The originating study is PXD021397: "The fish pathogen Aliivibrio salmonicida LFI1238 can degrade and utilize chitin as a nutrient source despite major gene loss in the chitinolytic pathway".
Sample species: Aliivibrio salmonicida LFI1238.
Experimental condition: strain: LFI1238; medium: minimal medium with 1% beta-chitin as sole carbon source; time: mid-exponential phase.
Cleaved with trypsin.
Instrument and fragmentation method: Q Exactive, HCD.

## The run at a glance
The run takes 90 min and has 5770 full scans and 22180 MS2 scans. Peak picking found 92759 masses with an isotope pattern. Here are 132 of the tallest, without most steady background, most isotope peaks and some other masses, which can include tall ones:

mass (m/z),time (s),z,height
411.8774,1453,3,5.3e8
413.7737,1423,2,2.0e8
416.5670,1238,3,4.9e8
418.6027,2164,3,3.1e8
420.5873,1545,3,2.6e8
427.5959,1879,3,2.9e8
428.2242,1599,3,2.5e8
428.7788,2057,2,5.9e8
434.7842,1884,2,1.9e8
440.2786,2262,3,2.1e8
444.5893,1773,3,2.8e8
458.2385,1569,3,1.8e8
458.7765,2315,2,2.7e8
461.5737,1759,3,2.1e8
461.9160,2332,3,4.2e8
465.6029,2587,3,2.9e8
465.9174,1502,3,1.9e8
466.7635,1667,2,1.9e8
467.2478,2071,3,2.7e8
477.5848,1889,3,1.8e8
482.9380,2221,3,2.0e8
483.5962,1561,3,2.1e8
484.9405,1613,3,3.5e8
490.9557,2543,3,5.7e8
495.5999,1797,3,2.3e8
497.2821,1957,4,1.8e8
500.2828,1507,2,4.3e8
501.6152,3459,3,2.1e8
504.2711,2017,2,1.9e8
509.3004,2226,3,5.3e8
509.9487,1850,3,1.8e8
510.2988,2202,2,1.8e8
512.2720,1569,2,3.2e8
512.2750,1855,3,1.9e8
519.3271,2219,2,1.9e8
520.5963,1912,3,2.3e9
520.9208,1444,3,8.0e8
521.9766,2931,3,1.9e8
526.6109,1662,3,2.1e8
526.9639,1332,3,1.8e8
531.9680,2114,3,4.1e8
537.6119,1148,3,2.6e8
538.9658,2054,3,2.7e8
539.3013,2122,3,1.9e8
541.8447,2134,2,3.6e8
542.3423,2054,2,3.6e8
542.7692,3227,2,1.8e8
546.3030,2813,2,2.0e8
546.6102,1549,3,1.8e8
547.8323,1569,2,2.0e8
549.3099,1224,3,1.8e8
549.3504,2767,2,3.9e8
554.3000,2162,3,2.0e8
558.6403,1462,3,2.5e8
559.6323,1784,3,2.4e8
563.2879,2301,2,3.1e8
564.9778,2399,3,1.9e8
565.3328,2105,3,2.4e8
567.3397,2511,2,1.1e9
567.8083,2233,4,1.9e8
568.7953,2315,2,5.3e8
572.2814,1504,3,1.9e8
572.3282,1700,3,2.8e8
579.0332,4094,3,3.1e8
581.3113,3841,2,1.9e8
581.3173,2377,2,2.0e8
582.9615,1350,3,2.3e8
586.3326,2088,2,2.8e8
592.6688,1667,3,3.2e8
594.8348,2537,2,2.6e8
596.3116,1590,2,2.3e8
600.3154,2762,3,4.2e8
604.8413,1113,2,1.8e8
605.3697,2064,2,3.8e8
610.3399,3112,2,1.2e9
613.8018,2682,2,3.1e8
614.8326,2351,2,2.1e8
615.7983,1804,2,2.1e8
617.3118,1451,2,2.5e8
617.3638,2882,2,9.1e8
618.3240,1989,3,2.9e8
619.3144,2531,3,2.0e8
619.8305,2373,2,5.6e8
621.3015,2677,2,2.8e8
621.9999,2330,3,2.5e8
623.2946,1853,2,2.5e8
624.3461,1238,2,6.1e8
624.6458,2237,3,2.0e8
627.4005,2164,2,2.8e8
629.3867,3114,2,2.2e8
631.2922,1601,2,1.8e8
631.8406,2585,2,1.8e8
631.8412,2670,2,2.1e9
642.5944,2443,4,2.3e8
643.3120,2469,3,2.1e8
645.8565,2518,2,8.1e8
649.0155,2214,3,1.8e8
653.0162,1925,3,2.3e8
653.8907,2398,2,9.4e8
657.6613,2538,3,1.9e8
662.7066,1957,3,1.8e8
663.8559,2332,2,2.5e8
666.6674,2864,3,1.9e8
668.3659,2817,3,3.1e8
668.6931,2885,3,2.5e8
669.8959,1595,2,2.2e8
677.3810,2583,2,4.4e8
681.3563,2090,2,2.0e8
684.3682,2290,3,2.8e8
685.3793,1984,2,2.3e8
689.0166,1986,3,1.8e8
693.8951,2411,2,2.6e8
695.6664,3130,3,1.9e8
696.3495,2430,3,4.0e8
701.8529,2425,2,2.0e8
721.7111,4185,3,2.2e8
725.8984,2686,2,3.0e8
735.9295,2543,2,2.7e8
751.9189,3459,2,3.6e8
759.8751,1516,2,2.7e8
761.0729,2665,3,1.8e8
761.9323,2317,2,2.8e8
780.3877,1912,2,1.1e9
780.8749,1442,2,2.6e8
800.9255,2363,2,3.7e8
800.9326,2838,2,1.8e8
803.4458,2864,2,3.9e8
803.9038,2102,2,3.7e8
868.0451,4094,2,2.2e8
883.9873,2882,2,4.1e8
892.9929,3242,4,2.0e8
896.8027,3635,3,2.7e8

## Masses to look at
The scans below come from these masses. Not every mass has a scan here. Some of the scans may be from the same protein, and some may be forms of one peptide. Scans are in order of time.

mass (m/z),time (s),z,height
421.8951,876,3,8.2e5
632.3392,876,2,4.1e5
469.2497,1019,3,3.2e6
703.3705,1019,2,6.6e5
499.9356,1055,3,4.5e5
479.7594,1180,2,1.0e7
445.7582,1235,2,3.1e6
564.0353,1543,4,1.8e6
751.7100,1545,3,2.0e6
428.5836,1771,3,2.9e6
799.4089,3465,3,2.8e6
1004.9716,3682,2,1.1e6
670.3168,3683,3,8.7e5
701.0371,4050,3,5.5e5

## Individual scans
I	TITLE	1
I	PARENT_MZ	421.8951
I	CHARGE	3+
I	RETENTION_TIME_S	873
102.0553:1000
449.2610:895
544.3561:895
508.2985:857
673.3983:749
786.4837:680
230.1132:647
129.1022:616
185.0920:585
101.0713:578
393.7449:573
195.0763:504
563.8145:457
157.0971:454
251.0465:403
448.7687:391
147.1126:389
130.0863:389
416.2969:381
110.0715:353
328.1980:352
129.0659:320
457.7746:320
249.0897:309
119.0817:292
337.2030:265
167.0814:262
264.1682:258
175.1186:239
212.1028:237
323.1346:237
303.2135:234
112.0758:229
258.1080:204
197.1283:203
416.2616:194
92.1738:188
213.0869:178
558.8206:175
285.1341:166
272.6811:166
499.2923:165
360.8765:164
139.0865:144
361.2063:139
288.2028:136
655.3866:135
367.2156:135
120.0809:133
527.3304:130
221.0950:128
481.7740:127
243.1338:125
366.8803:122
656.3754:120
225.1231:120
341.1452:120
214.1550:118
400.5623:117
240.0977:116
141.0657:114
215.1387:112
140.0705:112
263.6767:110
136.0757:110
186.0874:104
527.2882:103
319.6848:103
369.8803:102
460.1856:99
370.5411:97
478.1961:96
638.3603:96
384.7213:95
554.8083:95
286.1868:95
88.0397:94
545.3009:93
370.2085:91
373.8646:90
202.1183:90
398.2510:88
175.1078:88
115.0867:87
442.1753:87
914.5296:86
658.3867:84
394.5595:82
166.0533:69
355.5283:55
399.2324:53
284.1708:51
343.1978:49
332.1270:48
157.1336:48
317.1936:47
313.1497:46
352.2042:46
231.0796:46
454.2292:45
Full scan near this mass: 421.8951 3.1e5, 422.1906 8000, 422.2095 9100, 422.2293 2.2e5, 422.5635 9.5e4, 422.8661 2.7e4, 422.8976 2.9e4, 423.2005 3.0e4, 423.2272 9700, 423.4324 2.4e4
Assigned peaks: 101.0713 [Q immonium] | 102.0553 [E immonium] | 129.1022 [y1-H2O] | 130.0863 [y1-NH3] | 147.1126 [y1] | 185.0920 [b2-CH4SO] | 202.1183 [internal TQ-CO] | 212.1028 [internal TQ-H2O] | 215.1387 [internal LE-CO] | 221.0950 [a2] | 225.1231 [internal LE-H2O] | 230.1132 [internal TQ] | 231.0796 [b2-H2O] | 240.0977 [internal EQ-H2O] | 243.1338 [internal LE] | 249.0897 [b2] | 258.1080 [internal EQ] | 264.1682 [y4-NH3²⁺] | 272.6811 [y4²⁺] | 286.1868 [y2-NH3] | 303.2135 [y2] | 328.1980 [y5-H2O²⁺] | 332.1270 [b3-H2O] | 337.2030 [y5²⁺] | 343.1978 [internal TQL] | 393.7449 [y6²⁺] | 398.2510 [internal QLR] | 400.5623 [p-CH4SO³⁺] | 416.2969 [y3] | 448.7687 [y7-H2O²⁺] | 449.2610 [y7-NH3²⁺] | 457.7746 [y7²⁺] | 460.1856 [b4-H2O] | 478.1961 [b4] | 499.2923 [y8-H2O²⁺] | 508.2985 [y8²⁺] | 527.3304 [y4-NH3] | 544.3561 [y4] | 558.8206 [y9²⁺] | 655.3866 [y5-H2O] | 656.3754 [y5-NH3] | 673.3983 [y5] | 786.4837 [y6]
Possible identities:
1. M[Oxidation]TTQLEQLRK 0.99
Protein: Transaldolase (tal, B6ERE2)

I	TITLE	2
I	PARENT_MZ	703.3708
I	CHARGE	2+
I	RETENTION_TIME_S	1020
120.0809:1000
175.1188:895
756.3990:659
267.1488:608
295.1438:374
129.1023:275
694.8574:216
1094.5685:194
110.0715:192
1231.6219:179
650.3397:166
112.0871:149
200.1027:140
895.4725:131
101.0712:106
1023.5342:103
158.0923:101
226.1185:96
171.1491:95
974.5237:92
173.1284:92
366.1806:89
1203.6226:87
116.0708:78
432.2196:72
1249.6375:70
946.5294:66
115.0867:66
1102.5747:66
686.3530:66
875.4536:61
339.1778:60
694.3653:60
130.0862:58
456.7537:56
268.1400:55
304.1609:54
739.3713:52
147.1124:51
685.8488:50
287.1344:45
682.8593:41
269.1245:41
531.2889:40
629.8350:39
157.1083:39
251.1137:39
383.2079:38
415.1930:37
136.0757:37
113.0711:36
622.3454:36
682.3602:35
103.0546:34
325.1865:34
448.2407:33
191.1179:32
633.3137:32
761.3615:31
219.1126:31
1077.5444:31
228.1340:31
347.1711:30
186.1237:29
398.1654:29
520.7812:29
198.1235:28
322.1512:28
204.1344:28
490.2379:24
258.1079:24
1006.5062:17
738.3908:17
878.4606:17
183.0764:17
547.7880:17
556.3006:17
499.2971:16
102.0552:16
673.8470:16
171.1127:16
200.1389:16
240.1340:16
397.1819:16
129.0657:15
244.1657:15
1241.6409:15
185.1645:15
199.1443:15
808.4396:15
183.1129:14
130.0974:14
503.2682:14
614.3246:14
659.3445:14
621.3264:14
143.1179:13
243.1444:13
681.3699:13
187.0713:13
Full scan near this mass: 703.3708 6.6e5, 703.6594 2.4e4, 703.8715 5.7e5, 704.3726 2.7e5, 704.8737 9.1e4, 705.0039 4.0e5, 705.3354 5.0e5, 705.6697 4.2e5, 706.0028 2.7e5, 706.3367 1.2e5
Assigned peaks: 101.0712 [Q immonium] | 102.0552 [E immonium] | 112.0871 [R-NH3 immonium] | 120.0809 [F immonium] | 157.1083 [y1-H2O] | 158.0923 [y1-NH3] | 175.1188 [y1] | 191.1179 [internal FA-CO] | 198.1235 [internal PQ-CO] | 200.1027 [internal AQ] | 200.1389 [internal QV-CO] | 219.1126 [internal FA] | 226.1185 [internal PQ] | 228.1340 [internal QV] | 258.1079 [internal QE] | 267.1488 [a2] | 287.1344 [y2-NH3] | 295.1438 [b2] | 304.1609 [y2] | 325.1865 [internal PQV] | 347.1711 [internal FAQ] | 366.1806 [b3] | 415.1930 [y3-NH3] | 432.2196 [y3] | 448.2407 [y7-NH3²⁺] | 456.7537 [y7²⁺] | 503.2682 [internal FAQR] | 520.7812 [y8²⁺] | 531.2889 [y4] | 547.7880 [y9-NH3²⁺] | 556.3006 [y9²⁺] | 621.3264 [y10-NH3²⁺] | 622.3454 [a5] | 629.8350 [y10²⁺] | 633.3137 [b5-NH3] | 650.3397 [b5] | 659.3445 [y5] | 694.3653 [p-H2O²⁺] | 694.8574 [p-NH3²⁺] | 738.3908 [y6-H2O] | 739.3713 [y6-NH3] | 756.3990 [y6] | 875.4536 [b7] | 895.4725 [y7-NH3] | 946.5294 [a8] | 974.5237 [b8] | 1023.5342 [y8-NH3] | 1094.5685 [y9-NH3] | 1102.5747 [b9] | 1203.6226 [a10] | 1231.6219 [b10] | 1241.6409 [y10-NH3]
Possible identities:
1. FFAQRPQVQER 0.99
Protein: GTP cyclohydrolase 1 (folE, B6EGN8)

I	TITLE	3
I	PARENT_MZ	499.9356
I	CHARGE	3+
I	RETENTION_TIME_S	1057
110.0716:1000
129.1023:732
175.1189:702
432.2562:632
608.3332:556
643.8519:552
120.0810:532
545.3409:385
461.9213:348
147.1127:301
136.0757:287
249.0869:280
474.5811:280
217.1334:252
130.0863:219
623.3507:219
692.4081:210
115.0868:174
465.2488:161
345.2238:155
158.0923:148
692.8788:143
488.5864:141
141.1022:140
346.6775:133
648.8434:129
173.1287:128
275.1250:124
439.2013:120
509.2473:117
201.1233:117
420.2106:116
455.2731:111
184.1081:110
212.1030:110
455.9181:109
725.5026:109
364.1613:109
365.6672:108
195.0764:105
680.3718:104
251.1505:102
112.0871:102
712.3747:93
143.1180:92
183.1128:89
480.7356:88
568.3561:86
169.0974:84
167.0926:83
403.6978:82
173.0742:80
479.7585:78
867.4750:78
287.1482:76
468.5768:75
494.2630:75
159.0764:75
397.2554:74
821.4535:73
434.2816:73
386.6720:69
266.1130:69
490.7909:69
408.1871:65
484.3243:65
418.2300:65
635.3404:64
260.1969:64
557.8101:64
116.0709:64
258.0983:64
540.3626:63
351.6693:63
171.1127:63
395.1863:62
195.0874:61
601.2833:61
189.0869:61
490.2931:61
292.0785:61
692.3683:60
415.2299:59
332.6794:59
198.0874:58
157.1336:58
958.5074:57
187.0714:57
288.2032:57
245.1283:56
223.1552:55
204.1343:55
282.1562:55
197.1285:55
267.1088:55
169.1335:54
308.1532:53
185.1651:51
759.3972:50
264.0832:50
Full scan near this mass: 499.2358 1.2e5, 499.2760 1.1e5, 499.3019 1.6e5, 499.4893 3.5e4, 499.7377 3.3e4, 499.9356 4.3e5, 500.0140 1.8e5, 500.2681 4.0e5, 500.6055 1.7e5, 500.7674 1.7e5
Assigned peaks: 110.0716 [H immonium] | 112.0871 [R-NH3 immonium] | 120.0810 [F immonium] | 141.1022 [internal PA-CO] | 143.1180 [internal GI-CO] | 158.0923 [y1-NH3] | 169.0974 [internal PA] | 171.1127 [internal GI] | 173.1287 [internal LS-CO] | 175.1189 [y1] | 183.1128 [internal LS-H2O] | 184.1081 [a2] | 195.0764 [b2-NH3] | 201.1233 [internal LS] | 212.1030 [b2] | 266.1130 [b3-NH3] | 267.1088 [internal HE] | 288.2032 [y2] | 345.2238 [y3] | 395.1863 [b7-NH3²⁺] | 403.6978 [b7²⁺] | 415.2299 [y4-NH3] | 432.2562 [y4] | 461.9213 [y12³⁺] | 479.7585 [y8²⁺] | 494.2630 [p-NH3³⁺] | 545.3409 [y5] | 557.8101 [y9²⁺] | 608.3332 [y10²⁺] | 635.3404 [y11-NH3²⁺] | 643.8519 [y11²⁺] | 692.4081 [y6] | 821.4535 [y7] | 958.5074 [y8]
Possible identities:
1. NPATRHEFLSGIR 0.99
Protein: GTP cyclohydrolase 1 (folE, B6EGN8)

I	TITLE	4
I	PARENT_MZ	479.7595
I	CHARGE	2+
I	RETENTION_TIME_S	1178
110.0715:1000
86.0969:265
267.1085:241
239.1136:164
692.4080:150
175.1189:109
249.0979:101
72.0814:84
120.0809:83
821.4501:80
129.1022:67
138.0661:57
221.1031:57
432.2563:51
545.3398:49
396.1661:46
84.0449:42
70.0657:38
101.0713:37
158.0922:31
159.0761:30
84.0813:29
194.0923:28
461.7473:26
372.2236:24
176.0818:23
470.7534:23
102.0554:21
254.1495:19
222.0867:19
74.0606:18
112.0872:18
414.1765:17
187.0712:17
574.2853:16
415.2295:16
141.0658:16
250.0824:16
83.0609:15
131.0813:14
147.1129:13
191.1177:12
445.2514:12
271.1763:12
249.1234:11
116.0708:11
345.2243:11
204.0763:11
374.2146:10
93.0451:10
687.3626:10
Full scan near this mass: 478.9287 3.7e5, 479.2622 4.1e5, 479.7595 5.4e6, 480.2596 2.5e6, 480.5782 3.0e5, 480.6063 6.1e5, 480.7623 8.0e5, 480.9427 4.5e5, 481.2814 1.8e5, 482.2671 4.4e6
Relative to scan 3, the neutral mass is about 539.28 Da lighter. The peaks in common include that scan's y1, y3, y4, y5, y6 and y7.
Assigned peaks: 84.0449 [E-H2O immonium] | 86.0969 [L/I immonium] | 102.0554 [E immonium] | 110.0715 [H immonium] | 112.0872 [R-NH3 immonium] | 120.0809 [F immonium] | 158.0922 [y1-NH3] | 175.1189 [y1] | 239.1136 [a2] | 249.0979 [b2-H2O] | 267.1085 [b2] | 271.1763 [y2-NH3] | 345.2243 [y3] | 396.1661 [b3-H2O] | 414.1765 [b3] | 415.2295 [y4-NH3] | 432.2563 [y4] | 470.7534 [p-H2O²⁺] | 545.3398 [y5] | 692.4080 [y6] | 821.4501 [y7]
Possible identities:
1. HEFLSGIR 0.99
Protein: GTP cyclohydrolase 1 (folE, B6EGN8)

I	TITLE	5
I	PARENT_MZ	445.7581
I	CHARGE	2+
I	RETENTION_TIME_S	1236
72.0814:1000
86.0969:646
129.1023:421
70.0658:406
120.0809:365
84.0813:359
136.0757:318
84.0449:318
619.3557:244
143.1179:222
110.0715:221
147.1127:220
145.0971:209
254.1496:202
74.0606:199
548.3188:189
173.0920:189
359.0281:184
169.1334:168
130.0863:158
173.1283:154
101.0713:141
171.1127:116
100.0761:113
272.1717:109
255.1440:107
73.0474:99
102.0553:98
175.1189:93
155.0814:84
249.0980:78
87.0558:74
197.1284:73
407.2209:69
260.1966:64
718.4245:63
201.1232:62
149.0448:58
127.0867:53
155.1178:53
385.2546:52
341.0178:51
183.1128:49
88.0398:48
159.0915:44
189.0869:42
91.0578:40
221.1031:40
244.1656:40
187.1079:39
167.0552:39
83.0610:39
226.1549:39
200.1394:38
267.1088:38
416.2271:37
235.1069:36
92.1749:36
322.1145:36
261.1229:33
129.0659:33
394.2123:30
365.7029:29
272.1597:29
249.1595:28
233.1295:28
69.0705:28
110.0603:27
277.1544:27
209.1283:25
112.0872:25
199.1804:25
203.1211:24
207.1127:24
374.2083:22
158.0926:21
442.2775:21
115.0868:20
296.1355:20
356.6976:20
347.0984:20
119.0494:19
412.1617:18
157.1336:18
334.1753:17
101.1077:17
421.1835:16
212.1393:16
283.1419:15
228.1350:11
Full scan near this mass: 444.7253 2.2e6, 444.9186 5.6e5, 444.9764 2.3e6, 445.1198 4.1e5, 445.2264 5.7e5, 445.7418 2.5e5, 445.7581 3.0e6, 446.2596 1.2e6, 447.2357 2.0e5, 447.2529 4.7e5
Assigned peaks: 70.0658 [P immonium] | 72.0814 [V immonium] | 74.0606 [T immonium] | 86.0969 [L/I immonium] | 112.0872 [R-NH3 immonium] | 136.0757 [Y immonium] | 143.1179 [internal VA-CO] | 145.0971 [a2] | 155.0814 [b2-H2O] | 158.0926 [y1-NH3] | 171.1127 [internal VA] | 173.0920 [b2] | 173.1283 [internal TV-CO] | 175.1189 [y1] | 183.1128 [internal TV-H2O] | 201.1232 [internal TV] | 207.1127 [internal AY-CO] | 235.1069 [internal AY] | 244.1656 [a3] | 249.1595 [internal YI-CO] | 254.1496 [b3-H2O] | 255.1440 [y2-NH3] | 272.1597 [b3] | 272.1717 [y2] | 277.1544 [internal YI] | 334.1753 [internal VAY] | 374.2083 [internal YIP] | 385.2546 [y3] | 548.3188 [y4] | 718.4245 [y6]
Possible identities:
1. ATVAYIPR 0.99
Protein: GTP cyclohydrolase 1 (folE, B6EGN8)

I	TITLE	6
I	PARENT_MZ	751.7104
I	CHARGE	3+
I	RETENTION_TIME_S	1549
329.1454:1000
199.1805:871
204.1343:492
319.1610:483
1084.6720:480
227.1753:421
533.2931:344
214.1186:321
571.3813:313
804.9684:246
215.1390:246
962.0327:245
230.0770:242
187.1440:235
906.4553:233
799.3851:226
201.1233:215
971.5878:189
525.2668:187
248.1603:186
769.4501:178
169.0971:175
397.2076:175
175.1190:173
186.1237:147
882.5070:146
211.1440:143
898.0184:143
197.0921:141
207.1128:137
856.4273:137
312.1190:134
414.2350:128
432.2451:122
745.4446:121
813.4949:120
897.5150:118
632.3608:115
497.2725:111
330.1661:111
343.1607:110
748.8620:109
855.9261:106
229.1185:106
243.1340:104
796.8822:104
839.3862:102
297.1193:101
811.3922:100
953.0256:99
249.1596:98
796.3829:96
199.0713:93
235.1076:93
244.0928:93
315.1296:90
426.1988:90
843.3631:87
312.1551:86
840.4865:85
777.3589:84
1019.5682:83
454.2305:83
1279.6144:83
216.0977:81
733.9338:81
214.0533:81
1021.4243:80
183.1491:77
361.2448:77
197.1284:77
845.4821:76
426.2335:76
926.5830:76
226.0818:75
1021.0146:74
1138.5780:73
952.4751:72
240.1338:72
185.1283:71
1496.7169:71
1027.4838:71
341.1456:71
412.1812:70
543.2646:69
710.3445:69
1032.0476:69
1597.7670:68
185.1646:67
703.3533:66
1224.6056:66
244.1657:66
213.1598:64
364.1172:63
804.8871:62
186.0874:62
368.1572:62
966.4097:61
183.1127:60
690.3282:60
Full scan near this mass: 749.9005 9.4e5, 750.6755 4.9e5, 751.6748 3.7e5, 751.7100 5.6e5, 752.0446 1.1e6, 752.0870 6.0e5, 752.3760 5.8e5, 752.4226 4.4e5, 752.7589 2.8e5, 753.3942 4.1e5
Assigned peaks: 186.1237 [a2] | 197.0921 [b2-NH3] | 204.1343 [y2] | 214.1186 [b2] | 312.1190 [b3-NH3] | 312.1551 [internal DIT-H2O] | 319.1610 [y3] | 329.1454 [b3] | 330.1661 [internal DIT] | 343.1607 [internal NDI] | 414.2350 [y4-H2O] | 432.2451 [y4] | 525.2668 [b5-H2O] | 533.2931 [y5] | 632.3608 [y6] | 745.4446 [y7] | 748.8620 [y13²⁺] | 799.3851 [y14²⁺] | 811.3922 [b14²⁺] | 855.9261 [y15²⁺] | 856.4273 [y15²⁺ isotope] | 882.5070 [y8] | 906.4553 [y16²⁺] | 1019.5682 [y9] | 1496.7169 [y13] | 1597.7670 [y14]
Possible identities:
1. VNDITLTSTC[Carbamidomethyl]EHHLVTIDGK 0.99
Protein: GTP cyclohydrolase 1 (folE, B6EGN8)

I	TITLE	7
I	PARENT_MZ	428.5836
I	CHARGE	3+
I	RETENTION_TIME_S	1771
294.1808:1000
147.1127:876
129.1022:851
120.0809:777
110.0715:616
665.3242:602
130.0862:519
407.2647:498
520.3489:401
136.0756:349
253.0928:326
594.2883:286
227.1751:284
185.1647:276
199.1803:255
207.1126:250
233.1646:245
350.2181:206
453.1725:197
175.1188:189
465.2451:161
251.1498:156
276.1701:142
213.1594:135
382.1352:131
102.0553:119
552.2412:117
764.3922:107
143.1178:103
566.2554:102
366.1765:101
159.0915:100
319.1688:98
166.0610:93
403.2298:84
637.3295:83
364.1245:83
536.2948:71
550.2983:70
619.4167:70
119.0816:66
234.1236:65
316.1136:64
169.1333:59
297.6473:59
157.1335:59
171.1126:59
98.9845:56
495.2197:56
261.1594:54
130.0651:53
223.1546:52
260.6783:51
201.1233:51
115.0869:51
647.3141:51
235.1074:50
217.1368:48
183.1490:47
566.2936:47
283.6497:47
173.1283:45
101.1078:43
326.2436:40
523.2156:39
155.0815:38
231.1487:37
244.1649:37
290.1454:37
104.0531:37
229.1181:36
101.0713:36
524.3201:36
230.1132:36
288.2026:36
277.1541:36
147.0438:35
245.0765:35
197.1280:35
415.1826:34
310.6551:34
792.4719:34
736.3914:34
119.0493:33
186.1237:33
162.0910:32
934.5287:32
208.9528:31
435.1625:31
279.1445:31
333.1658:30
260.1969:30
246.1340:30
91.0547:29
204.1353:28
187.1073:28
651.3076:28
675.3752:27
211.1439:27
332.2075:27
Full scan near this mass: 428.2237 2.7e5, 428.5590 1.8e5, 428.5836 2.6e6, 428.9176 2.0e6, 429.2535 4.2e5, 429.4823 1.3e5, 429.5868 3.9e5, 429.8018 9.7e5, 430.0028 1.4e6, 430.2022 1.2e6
Assigned peaks: 101.1078 [K immonium] | 102.0553 [E immonium] | 110.0715 [H immonium] | 120.0809 [F immonium] | 129.1022 [y1-H2O] | 130.0862 [y1-NH3] | 143.1178 [internal AV-CO] | 147.1127 [y1] | 171.1126 [internal AV] | 185.1647 [a2] | 199.1803 [internal IL-CO] | 204.1353 [y3²⁺] | 213.1594 [b2] | 223.1546 [internal IH-CO] | 227.1751 [internal IL] | 233.1646 [internal LF-CO] | 245.0765 [internal DE] | 251.1498 [internal IH] | 253.0928 [internal HD] | 260.6783 [y4²⁺] | 261.1594 [internal LF] | 276.1701 [y2-H2O] | 277.1541 [y2-NH3] | 294.1808 [y2] | 297.6473 [b5²⁺] | 316.1136 [internal DEA] | 326.2436 [internal VIL] | 332.2075 [b3-H2O] | 333.1658 [b6²⁺] | 350.2181 [b3] | 364.1245 [internal HDE-H2O] | 366.1765 [internal IHD] | 382.1352 [internal HDE] | 407.2647 [y3] | 415.1826 [internal DEAV] | 453.1725 [internal HDEA] | 465.2451 [b4] | 495.2197 [internal IHDE] | 520.3489 [y4] | 536.2948 [y9²⁺] | 566.2936 [a5] | 594.2883 [b5] | 619.4167 [y5] | 637.3295 [a6] | 647.3141 [b6-H2O] | 665.3242 [b6] | 764.3922 [b7] | 934.5287 [y8]
Possible identities:
1. VIHDEAVILFK 0.99
Protein: Transmembrane protein (VSAL_II1014, B6ESS1)

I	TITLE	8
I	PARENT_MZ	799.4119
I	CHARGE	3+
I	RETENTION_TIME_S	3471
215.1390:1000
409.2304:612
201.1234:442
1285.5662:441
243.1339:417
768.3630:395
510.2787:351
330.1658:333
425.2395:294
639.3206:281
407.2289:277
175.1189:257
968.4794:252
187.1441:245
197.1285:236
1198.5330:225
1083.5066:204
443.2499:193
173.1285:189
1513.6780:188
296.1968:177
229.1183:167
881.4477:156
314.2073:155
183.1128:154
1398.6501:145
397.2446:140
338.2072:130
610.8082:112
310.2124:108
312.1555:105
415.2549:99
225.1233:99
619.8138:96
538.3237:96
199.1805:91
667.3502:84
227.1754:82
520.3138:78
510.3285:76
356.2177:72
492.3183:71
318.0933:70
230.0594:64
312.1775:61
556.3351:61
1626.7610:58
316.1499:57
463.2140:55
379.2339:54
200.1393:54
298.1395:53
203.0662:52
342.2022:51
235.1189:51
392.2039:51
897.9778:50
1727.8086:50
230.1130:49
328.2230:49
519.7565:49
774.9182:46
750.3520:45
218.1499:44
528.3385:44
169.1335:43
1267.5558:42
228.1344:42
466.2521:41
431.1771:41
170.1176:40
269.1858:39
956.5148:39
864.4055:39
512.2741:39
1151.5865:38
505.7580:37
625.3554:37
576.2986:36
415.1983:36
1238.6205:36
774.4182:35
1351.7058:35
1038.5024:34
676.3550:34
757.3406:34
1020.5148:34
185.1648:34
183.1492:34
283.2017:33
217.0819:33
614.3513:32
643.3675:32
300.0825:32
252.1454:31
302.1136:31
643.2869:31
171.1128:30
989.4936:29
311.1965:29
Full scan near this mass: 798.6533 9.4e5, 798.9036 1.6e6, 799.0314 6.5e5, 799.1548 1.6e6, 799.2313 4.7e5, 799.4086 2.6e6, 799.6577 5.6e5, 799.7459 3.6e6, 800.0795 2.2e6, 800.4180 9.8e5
Assigned peaks: 173.1285 [internal LS-CO] | 175.1189 [y1] | 183.1128 [internal LS-H2O] | 199.1805 [internal IL-CO] | 201.1234 [internal LS] | 203.0662 [internal SD] | 215.1390 [a2] | 225.1233 [b2-H2O] | 227.1754 [internal IL] | 229.1183 [internal LD] | 235.1189 [internal PH] | 243.1339 [b2] | 296.1968 [internal ILS-H2O] | 298.1395 [internal DLS-H2O] | 300.0825 [internal SDD-H2O] | 312.1555 [internal TLD-H2O] | 312.1775 [y2] | 314.2073 [internal ILS] | 316.1499 [internal DLS] | 318.0933 [internal SDD] | 328.2230 [a3] | 330.1658 [internal TLD] | 338.2072 [b3-H2O] | 342.2022 [internal LDL] | 356.2177 [b3] | 392.2039 [y3-NH3] | 409.2304 [y3] | 415.2549 [a4] | 425.2395 [b4-H2O] | 431.1771 [internal DLSD] | 443.2499 [b4] | 510.2787 [y4] | 528.3385 [a5] | 538.3237 [b5-H2O] | 556.3351 [b5] | 639.3206 [y5] | 643.2869 [y11²⁺] | 750.3520 [y6-H2O] | 757.3406 [y13²⁺] | 768.3630 [y6] | 864.4055 [y15²⁺] | 881.4477 [y7] | 968.4794 [y8] | 1083.5066 [y9] | 1198.5330 [y10] | 1267.5558 [y11-H2O] | 1285.5662 [y11] | 1398.6501 [y12] | 1513.6780 [y13] | 1626.7610 [y14] | 1727.8086 [y15]
Possible identities:
1. EILSLLTLDLSDDSLEETPHR 0.99
Protein: GTP cyclohydrolase 1 (folE, B6EGN8)

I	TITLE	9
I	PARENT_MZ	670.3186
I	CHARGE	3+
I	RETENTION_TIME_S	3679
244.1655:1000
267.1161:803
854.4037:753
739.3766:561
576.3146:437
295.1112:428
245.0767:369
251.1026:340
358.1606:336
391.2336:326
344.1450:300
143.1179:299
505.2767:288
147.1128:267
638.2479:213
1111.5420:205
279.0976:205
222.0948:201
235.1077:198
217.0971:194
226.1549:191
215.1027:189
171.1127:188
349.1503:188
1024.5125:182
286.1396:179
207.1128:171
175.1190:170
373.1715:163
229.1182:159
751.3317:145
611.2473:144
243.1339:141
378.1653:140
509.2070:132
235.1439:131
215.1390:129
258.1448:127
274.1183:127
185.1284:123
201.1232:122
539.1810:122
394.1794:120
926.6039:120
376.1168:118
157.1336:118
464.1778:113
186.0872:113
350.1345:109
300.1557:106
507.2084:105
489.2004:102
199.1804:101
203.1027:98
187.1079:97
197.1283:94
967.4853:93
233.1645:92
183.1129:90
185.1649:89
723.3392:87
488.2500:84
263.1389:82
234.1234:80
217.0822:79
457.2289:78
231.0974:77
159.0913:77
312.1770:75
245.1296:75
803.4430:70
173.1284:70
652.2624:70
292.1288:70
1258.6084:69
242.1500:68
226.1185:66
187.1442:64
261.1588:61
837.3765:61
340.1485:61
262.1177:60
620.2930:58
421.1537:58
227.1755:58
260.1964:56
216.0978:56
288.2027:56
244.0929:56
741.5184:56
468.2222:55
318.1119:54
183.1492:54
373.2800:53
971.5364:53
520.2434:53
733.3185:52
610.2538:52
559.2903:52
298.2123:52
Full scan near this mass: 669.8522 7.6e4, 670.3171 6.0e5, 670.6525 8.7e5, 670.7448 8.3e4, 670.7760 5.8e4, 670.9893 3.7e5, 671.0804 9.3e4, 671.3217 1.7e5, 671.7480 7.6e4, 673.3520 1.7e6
Assigned peaks: 143.1179 [internal GL-CO] | 147.1128 [y1] | 171.1127 [internal GL] | 186.0872 [internal AN] | 187.1079 [internal VD-CO] | 201.1232 [internal LD-CO] | 207.1128 [internal FS-CO] | 215.1027 [internal VD] | 215.1390 [internal EI-CO] | 217.0822 [internal DE-CO] | 217.0971 [internal FS-H2O] | 226.1549 [y2-H2O] | 229.1182 [internal LD] | 233.1645 [internal IF-CO] | 234.1234 [internal NF-CO] | 235.1077 [internal FS] | 235.1439 [internal YV-CO] | 243.1339 [internal EI] | 244.1655 [y2] | 245.0767 [internal DE] | 245.1296 [internal FP] | 251.1026 [internal DY-CO] | 258.1448 [internal SGL] | 261.1588 [internal IF] | 262.1177 [internal NF] | 263.1389 [internal YV] | 267.1161 [a2] | 274.1183 [internal FSG-H2O] | 279.0976 [internal DY] | 286.1396 [internal GLD] | 292.1288 [internal FSG] | 295.1112 [b2] | 340.1485 [internal DEI-H2O] | 344.1450 [internal VDE] | 349.1503 [internal YAN] | 350.1345 [internal DYA] | 358.1606 [internal DEI] | 373.1715 [internal SGLD] | 378.1653 [internal YVD] | 391.2336 [y3] | 394.1794 [b3] | 457.2289 [internal VDEI] | 464.1778 [internal DYAN] | 488.2500 [y4-NH3] | 505.2767 [y4] | 507.2084 [internal YVDE] | 509.2070 [b4] | 559.2903 [y5-NH3] | 576.3146 [y5] | 610.2538 [a5] | 638.2479 [b5] | 723.3392 [a6] | 733.3185 [b6-H2O] | 739.3766 [y6] | 751.3317 [b6] | 837.3765 [y7-NH3] | 854.4037 [y7] | 967.4853 [y8] | 1024.5125 [y9] | 1111.5420 [y10] | 1258.6084 [y11]
Possible identities:
1. MYVDEIFSGLDYANFPK 0.99
Protein: GTP cyclohydrolase 1 (folE, B6EGN8)

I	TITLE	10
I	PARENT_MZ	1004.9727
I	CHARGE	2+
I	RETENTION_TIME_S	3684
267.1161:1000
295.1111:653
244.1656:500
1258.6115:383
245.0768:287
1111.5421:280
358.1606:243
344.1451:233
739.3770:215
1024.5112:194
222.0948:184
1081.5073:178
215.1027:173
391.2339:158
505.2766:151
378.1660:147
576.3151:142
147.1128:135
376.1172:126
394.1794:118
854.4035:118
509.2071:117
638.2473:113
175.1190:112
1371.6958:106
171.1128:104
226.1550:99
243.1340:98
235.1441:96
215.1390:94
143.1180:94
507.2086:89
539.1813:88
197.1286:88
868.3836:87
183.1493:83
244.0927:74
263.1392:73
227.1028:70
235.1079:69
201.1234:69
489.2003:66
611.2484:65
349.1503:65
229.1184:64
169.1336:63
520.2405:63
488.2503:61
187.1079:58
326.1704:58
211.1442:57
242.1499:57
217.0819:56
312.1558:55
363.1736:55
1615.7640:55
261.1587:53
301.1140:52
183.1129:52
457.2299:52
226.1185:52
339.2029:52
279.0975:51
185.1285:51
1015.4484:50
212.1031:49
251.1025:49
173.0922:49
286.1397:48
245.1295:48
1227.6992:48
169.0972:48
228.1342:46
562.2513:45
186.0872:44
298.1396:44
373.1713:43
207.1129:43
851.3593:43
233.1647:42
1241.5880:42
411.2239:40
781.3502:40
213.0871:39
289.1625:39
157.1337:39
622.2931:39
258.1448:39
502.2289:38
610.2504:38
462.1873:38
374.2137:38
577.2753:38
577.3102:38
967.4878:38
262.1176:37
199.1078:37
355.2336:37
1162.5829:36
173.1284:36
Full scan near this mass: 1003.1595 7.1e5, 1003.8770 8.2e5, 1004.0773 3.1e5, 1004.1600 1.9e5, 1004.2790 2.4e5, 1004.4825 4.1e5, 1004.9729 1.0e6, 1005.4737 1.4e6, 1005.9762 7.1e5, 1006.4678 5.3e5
Same neutral mass as scan 9, at another charge and at about the same time. The peaks in common include that scan's y4, y5, y6, y7, y8, y9, y10 and y11.
Assigned peaks: 143.1180 [internal GL-CO] | 147.1128 [y1] | 171.1128 [internal GL] | 186.0872 [internal AN] | 187.1079 [internal VD-CO] | 201.1234 [internal LD-CO] | 207.1129 [internal FS-CO] | 215.1027 [internal VD] | 215.1390 [internal EI-CO] | 217.0819 [internal DE-CO] | 226.1550 [y2-H2O] | 229.1184 [internal LD] | 233.1647 [internal IF-CO] | 235.1079 [internal FS] | 235.1441 [internal YV-CO] | 243.1340 [internal EI] | 244.1656 [y2] | 245.0768 [internal DE] | 245.1295 [internal FP] | 251.1025 [internal DY-CO] | 258.1448 [internal SGL] | 261.1587 [internal IF] | 262.1176 [internal NF] | 263.1392 [internal YV] | 267.1161 [a2] | 279.0975 [internal DY] | 286.1397 [internal GLD] | 295.1111 [b2] | 344.1451 [internal VDE] | 349.1503 [internal YAN] | 358.1606 [internal DEI] | 373.1713 [internal SGLD] | 378.1660 [internal YVD] | 391.2339 [y3] | 394.1794 [b3] | 457.2299 [internal VDEI] | 488.2503 [y4-NH3] | 505.2766 [y4] | 507.2086 [internal YVDE] | 509.2071 [b4] | 576.3151 [y5] | 610.2504 [a5] | 638.2473 [b5] | 739.3770 [y6] | 854.4035 [y7] | 967.4878 [y8] | 1024.5112 [y9] | 1111.5421 [y10] | 1241.5880 [y11-NH3] | 1258.6115 [y11] | 1371.6958 [y12] | 1615.7640 [y14]
Possible identities:
1. MYVDEIFSGLDYANFPK 0.99
Protein: GTP cyclohydrolase 1 (folE, B6EGN8)

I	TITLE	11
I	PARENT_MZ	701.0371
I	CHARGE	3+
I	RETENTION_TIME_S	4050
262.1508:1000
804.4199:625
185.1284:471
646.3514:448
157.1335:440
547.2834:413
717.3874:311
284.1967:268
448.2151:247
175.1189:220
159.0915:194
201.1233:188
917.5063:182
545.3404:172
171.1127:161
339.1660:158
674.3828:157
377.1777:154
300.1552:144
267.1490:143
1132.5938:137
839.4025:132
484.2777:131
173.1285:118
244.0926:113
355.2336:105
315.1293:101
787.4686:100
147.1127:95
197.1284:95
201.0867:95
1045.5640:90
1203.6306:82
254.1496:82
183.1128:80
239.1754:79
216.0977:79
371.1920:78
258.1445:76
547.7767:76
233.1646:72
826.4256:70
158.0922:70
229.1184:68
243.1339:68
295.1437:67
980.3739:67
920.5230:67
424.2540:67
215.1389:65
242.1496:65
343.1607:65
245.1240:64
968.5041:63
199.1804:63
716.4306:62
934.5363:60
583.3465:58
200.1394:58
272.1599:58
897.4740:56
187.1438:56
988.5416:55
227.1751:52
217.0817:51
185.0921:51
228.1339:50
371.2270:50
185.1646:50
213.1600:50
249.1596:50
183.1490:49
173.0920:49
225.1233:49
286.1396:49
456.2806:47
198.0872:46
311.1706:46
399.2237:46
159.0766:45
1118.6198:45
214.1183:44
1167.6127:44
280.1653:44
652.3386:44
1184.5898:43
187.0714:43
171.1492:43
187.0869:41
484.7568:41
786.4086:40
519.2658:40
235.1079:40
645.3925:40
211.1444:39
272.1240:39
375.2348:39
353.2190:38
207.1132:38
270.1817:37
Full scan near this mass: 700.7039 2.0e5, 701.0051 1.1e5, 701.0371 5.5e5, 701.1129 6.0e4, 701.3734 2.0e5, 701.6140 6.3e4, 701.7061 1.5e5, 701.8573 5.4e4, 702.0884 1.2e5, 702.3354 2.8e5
Assigned peaks: nothing assigned
Possible identities: not identified
A peptide near this m/z would explain some peaks: AIVAEVNEAASGALSAVVADSR, 3+, precursor 700.70. Ions: 175.1189 [y1] | 185.1284 [b2] | 262.1508 [y2] | 284.1967 [b3] | 355.2336 [b4] | 377.1777 [y3] | 448.2151 [y4] | 484.2777 [b5] | 547.2834 [y5] | 583.3465 [b6] | 646.3514 [y6] | 717.3874 [y7] | 804.4199 [y8] | 826.4256 [b8] | 897.4740 [b9] | 917.5063 [y9] | 968.5041 [b10] | 988.5416 [y10] | 1045.5640 [y11] | 1132.5938 [y12] | 1203.6306 [y13]

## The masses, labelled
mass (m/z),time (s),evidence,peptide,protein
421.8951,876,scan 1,M[Oxidation]TTQLEQLRK,tal
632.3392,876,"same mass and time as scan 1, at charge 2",M[Oxidation]TTQLEQLRK,tal
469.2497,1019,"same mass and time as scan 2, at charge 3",FFAQRPQVQER,folE
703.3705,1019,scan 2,FFAQRPQVQER,folE
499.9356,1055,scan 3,NPATRHEFLSGIR,folE
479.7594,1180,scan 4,HEFLSGIR,folE
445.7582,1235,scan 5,ATVAYIPR,folE
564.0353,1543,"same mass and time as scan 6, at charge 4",VNDITLTSTC[Carbamidomethyl]EHHLVTIDGK,folE
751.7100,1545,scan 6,VNDITLTSTC[Carbamidomethyl]EHHLVTIDGK,folE
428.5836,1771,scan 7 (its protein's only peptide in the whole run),VIHDEAVILFK,Transmembrane protein (B6ESS1) (rests on one peptide)
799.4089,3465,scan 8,EILSLLTLDLSDDSLEETPHR,folE
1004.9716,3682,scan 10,MYVDEIFSGLDYANFPK,folE
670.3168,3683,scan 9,MYVDEIFSGLDYANFPK,folE
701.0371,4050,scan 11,unknown,-

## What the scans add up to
- Scans 2, 3, 4, 5, 6, 8, 9 and 10: 7 peptides of GTP cyclohydrolase 1 (folE, B6EGN8). These scans cover residues 44-64, 68-84, 100-127, 142-152 and 205-217 of its 217 residues.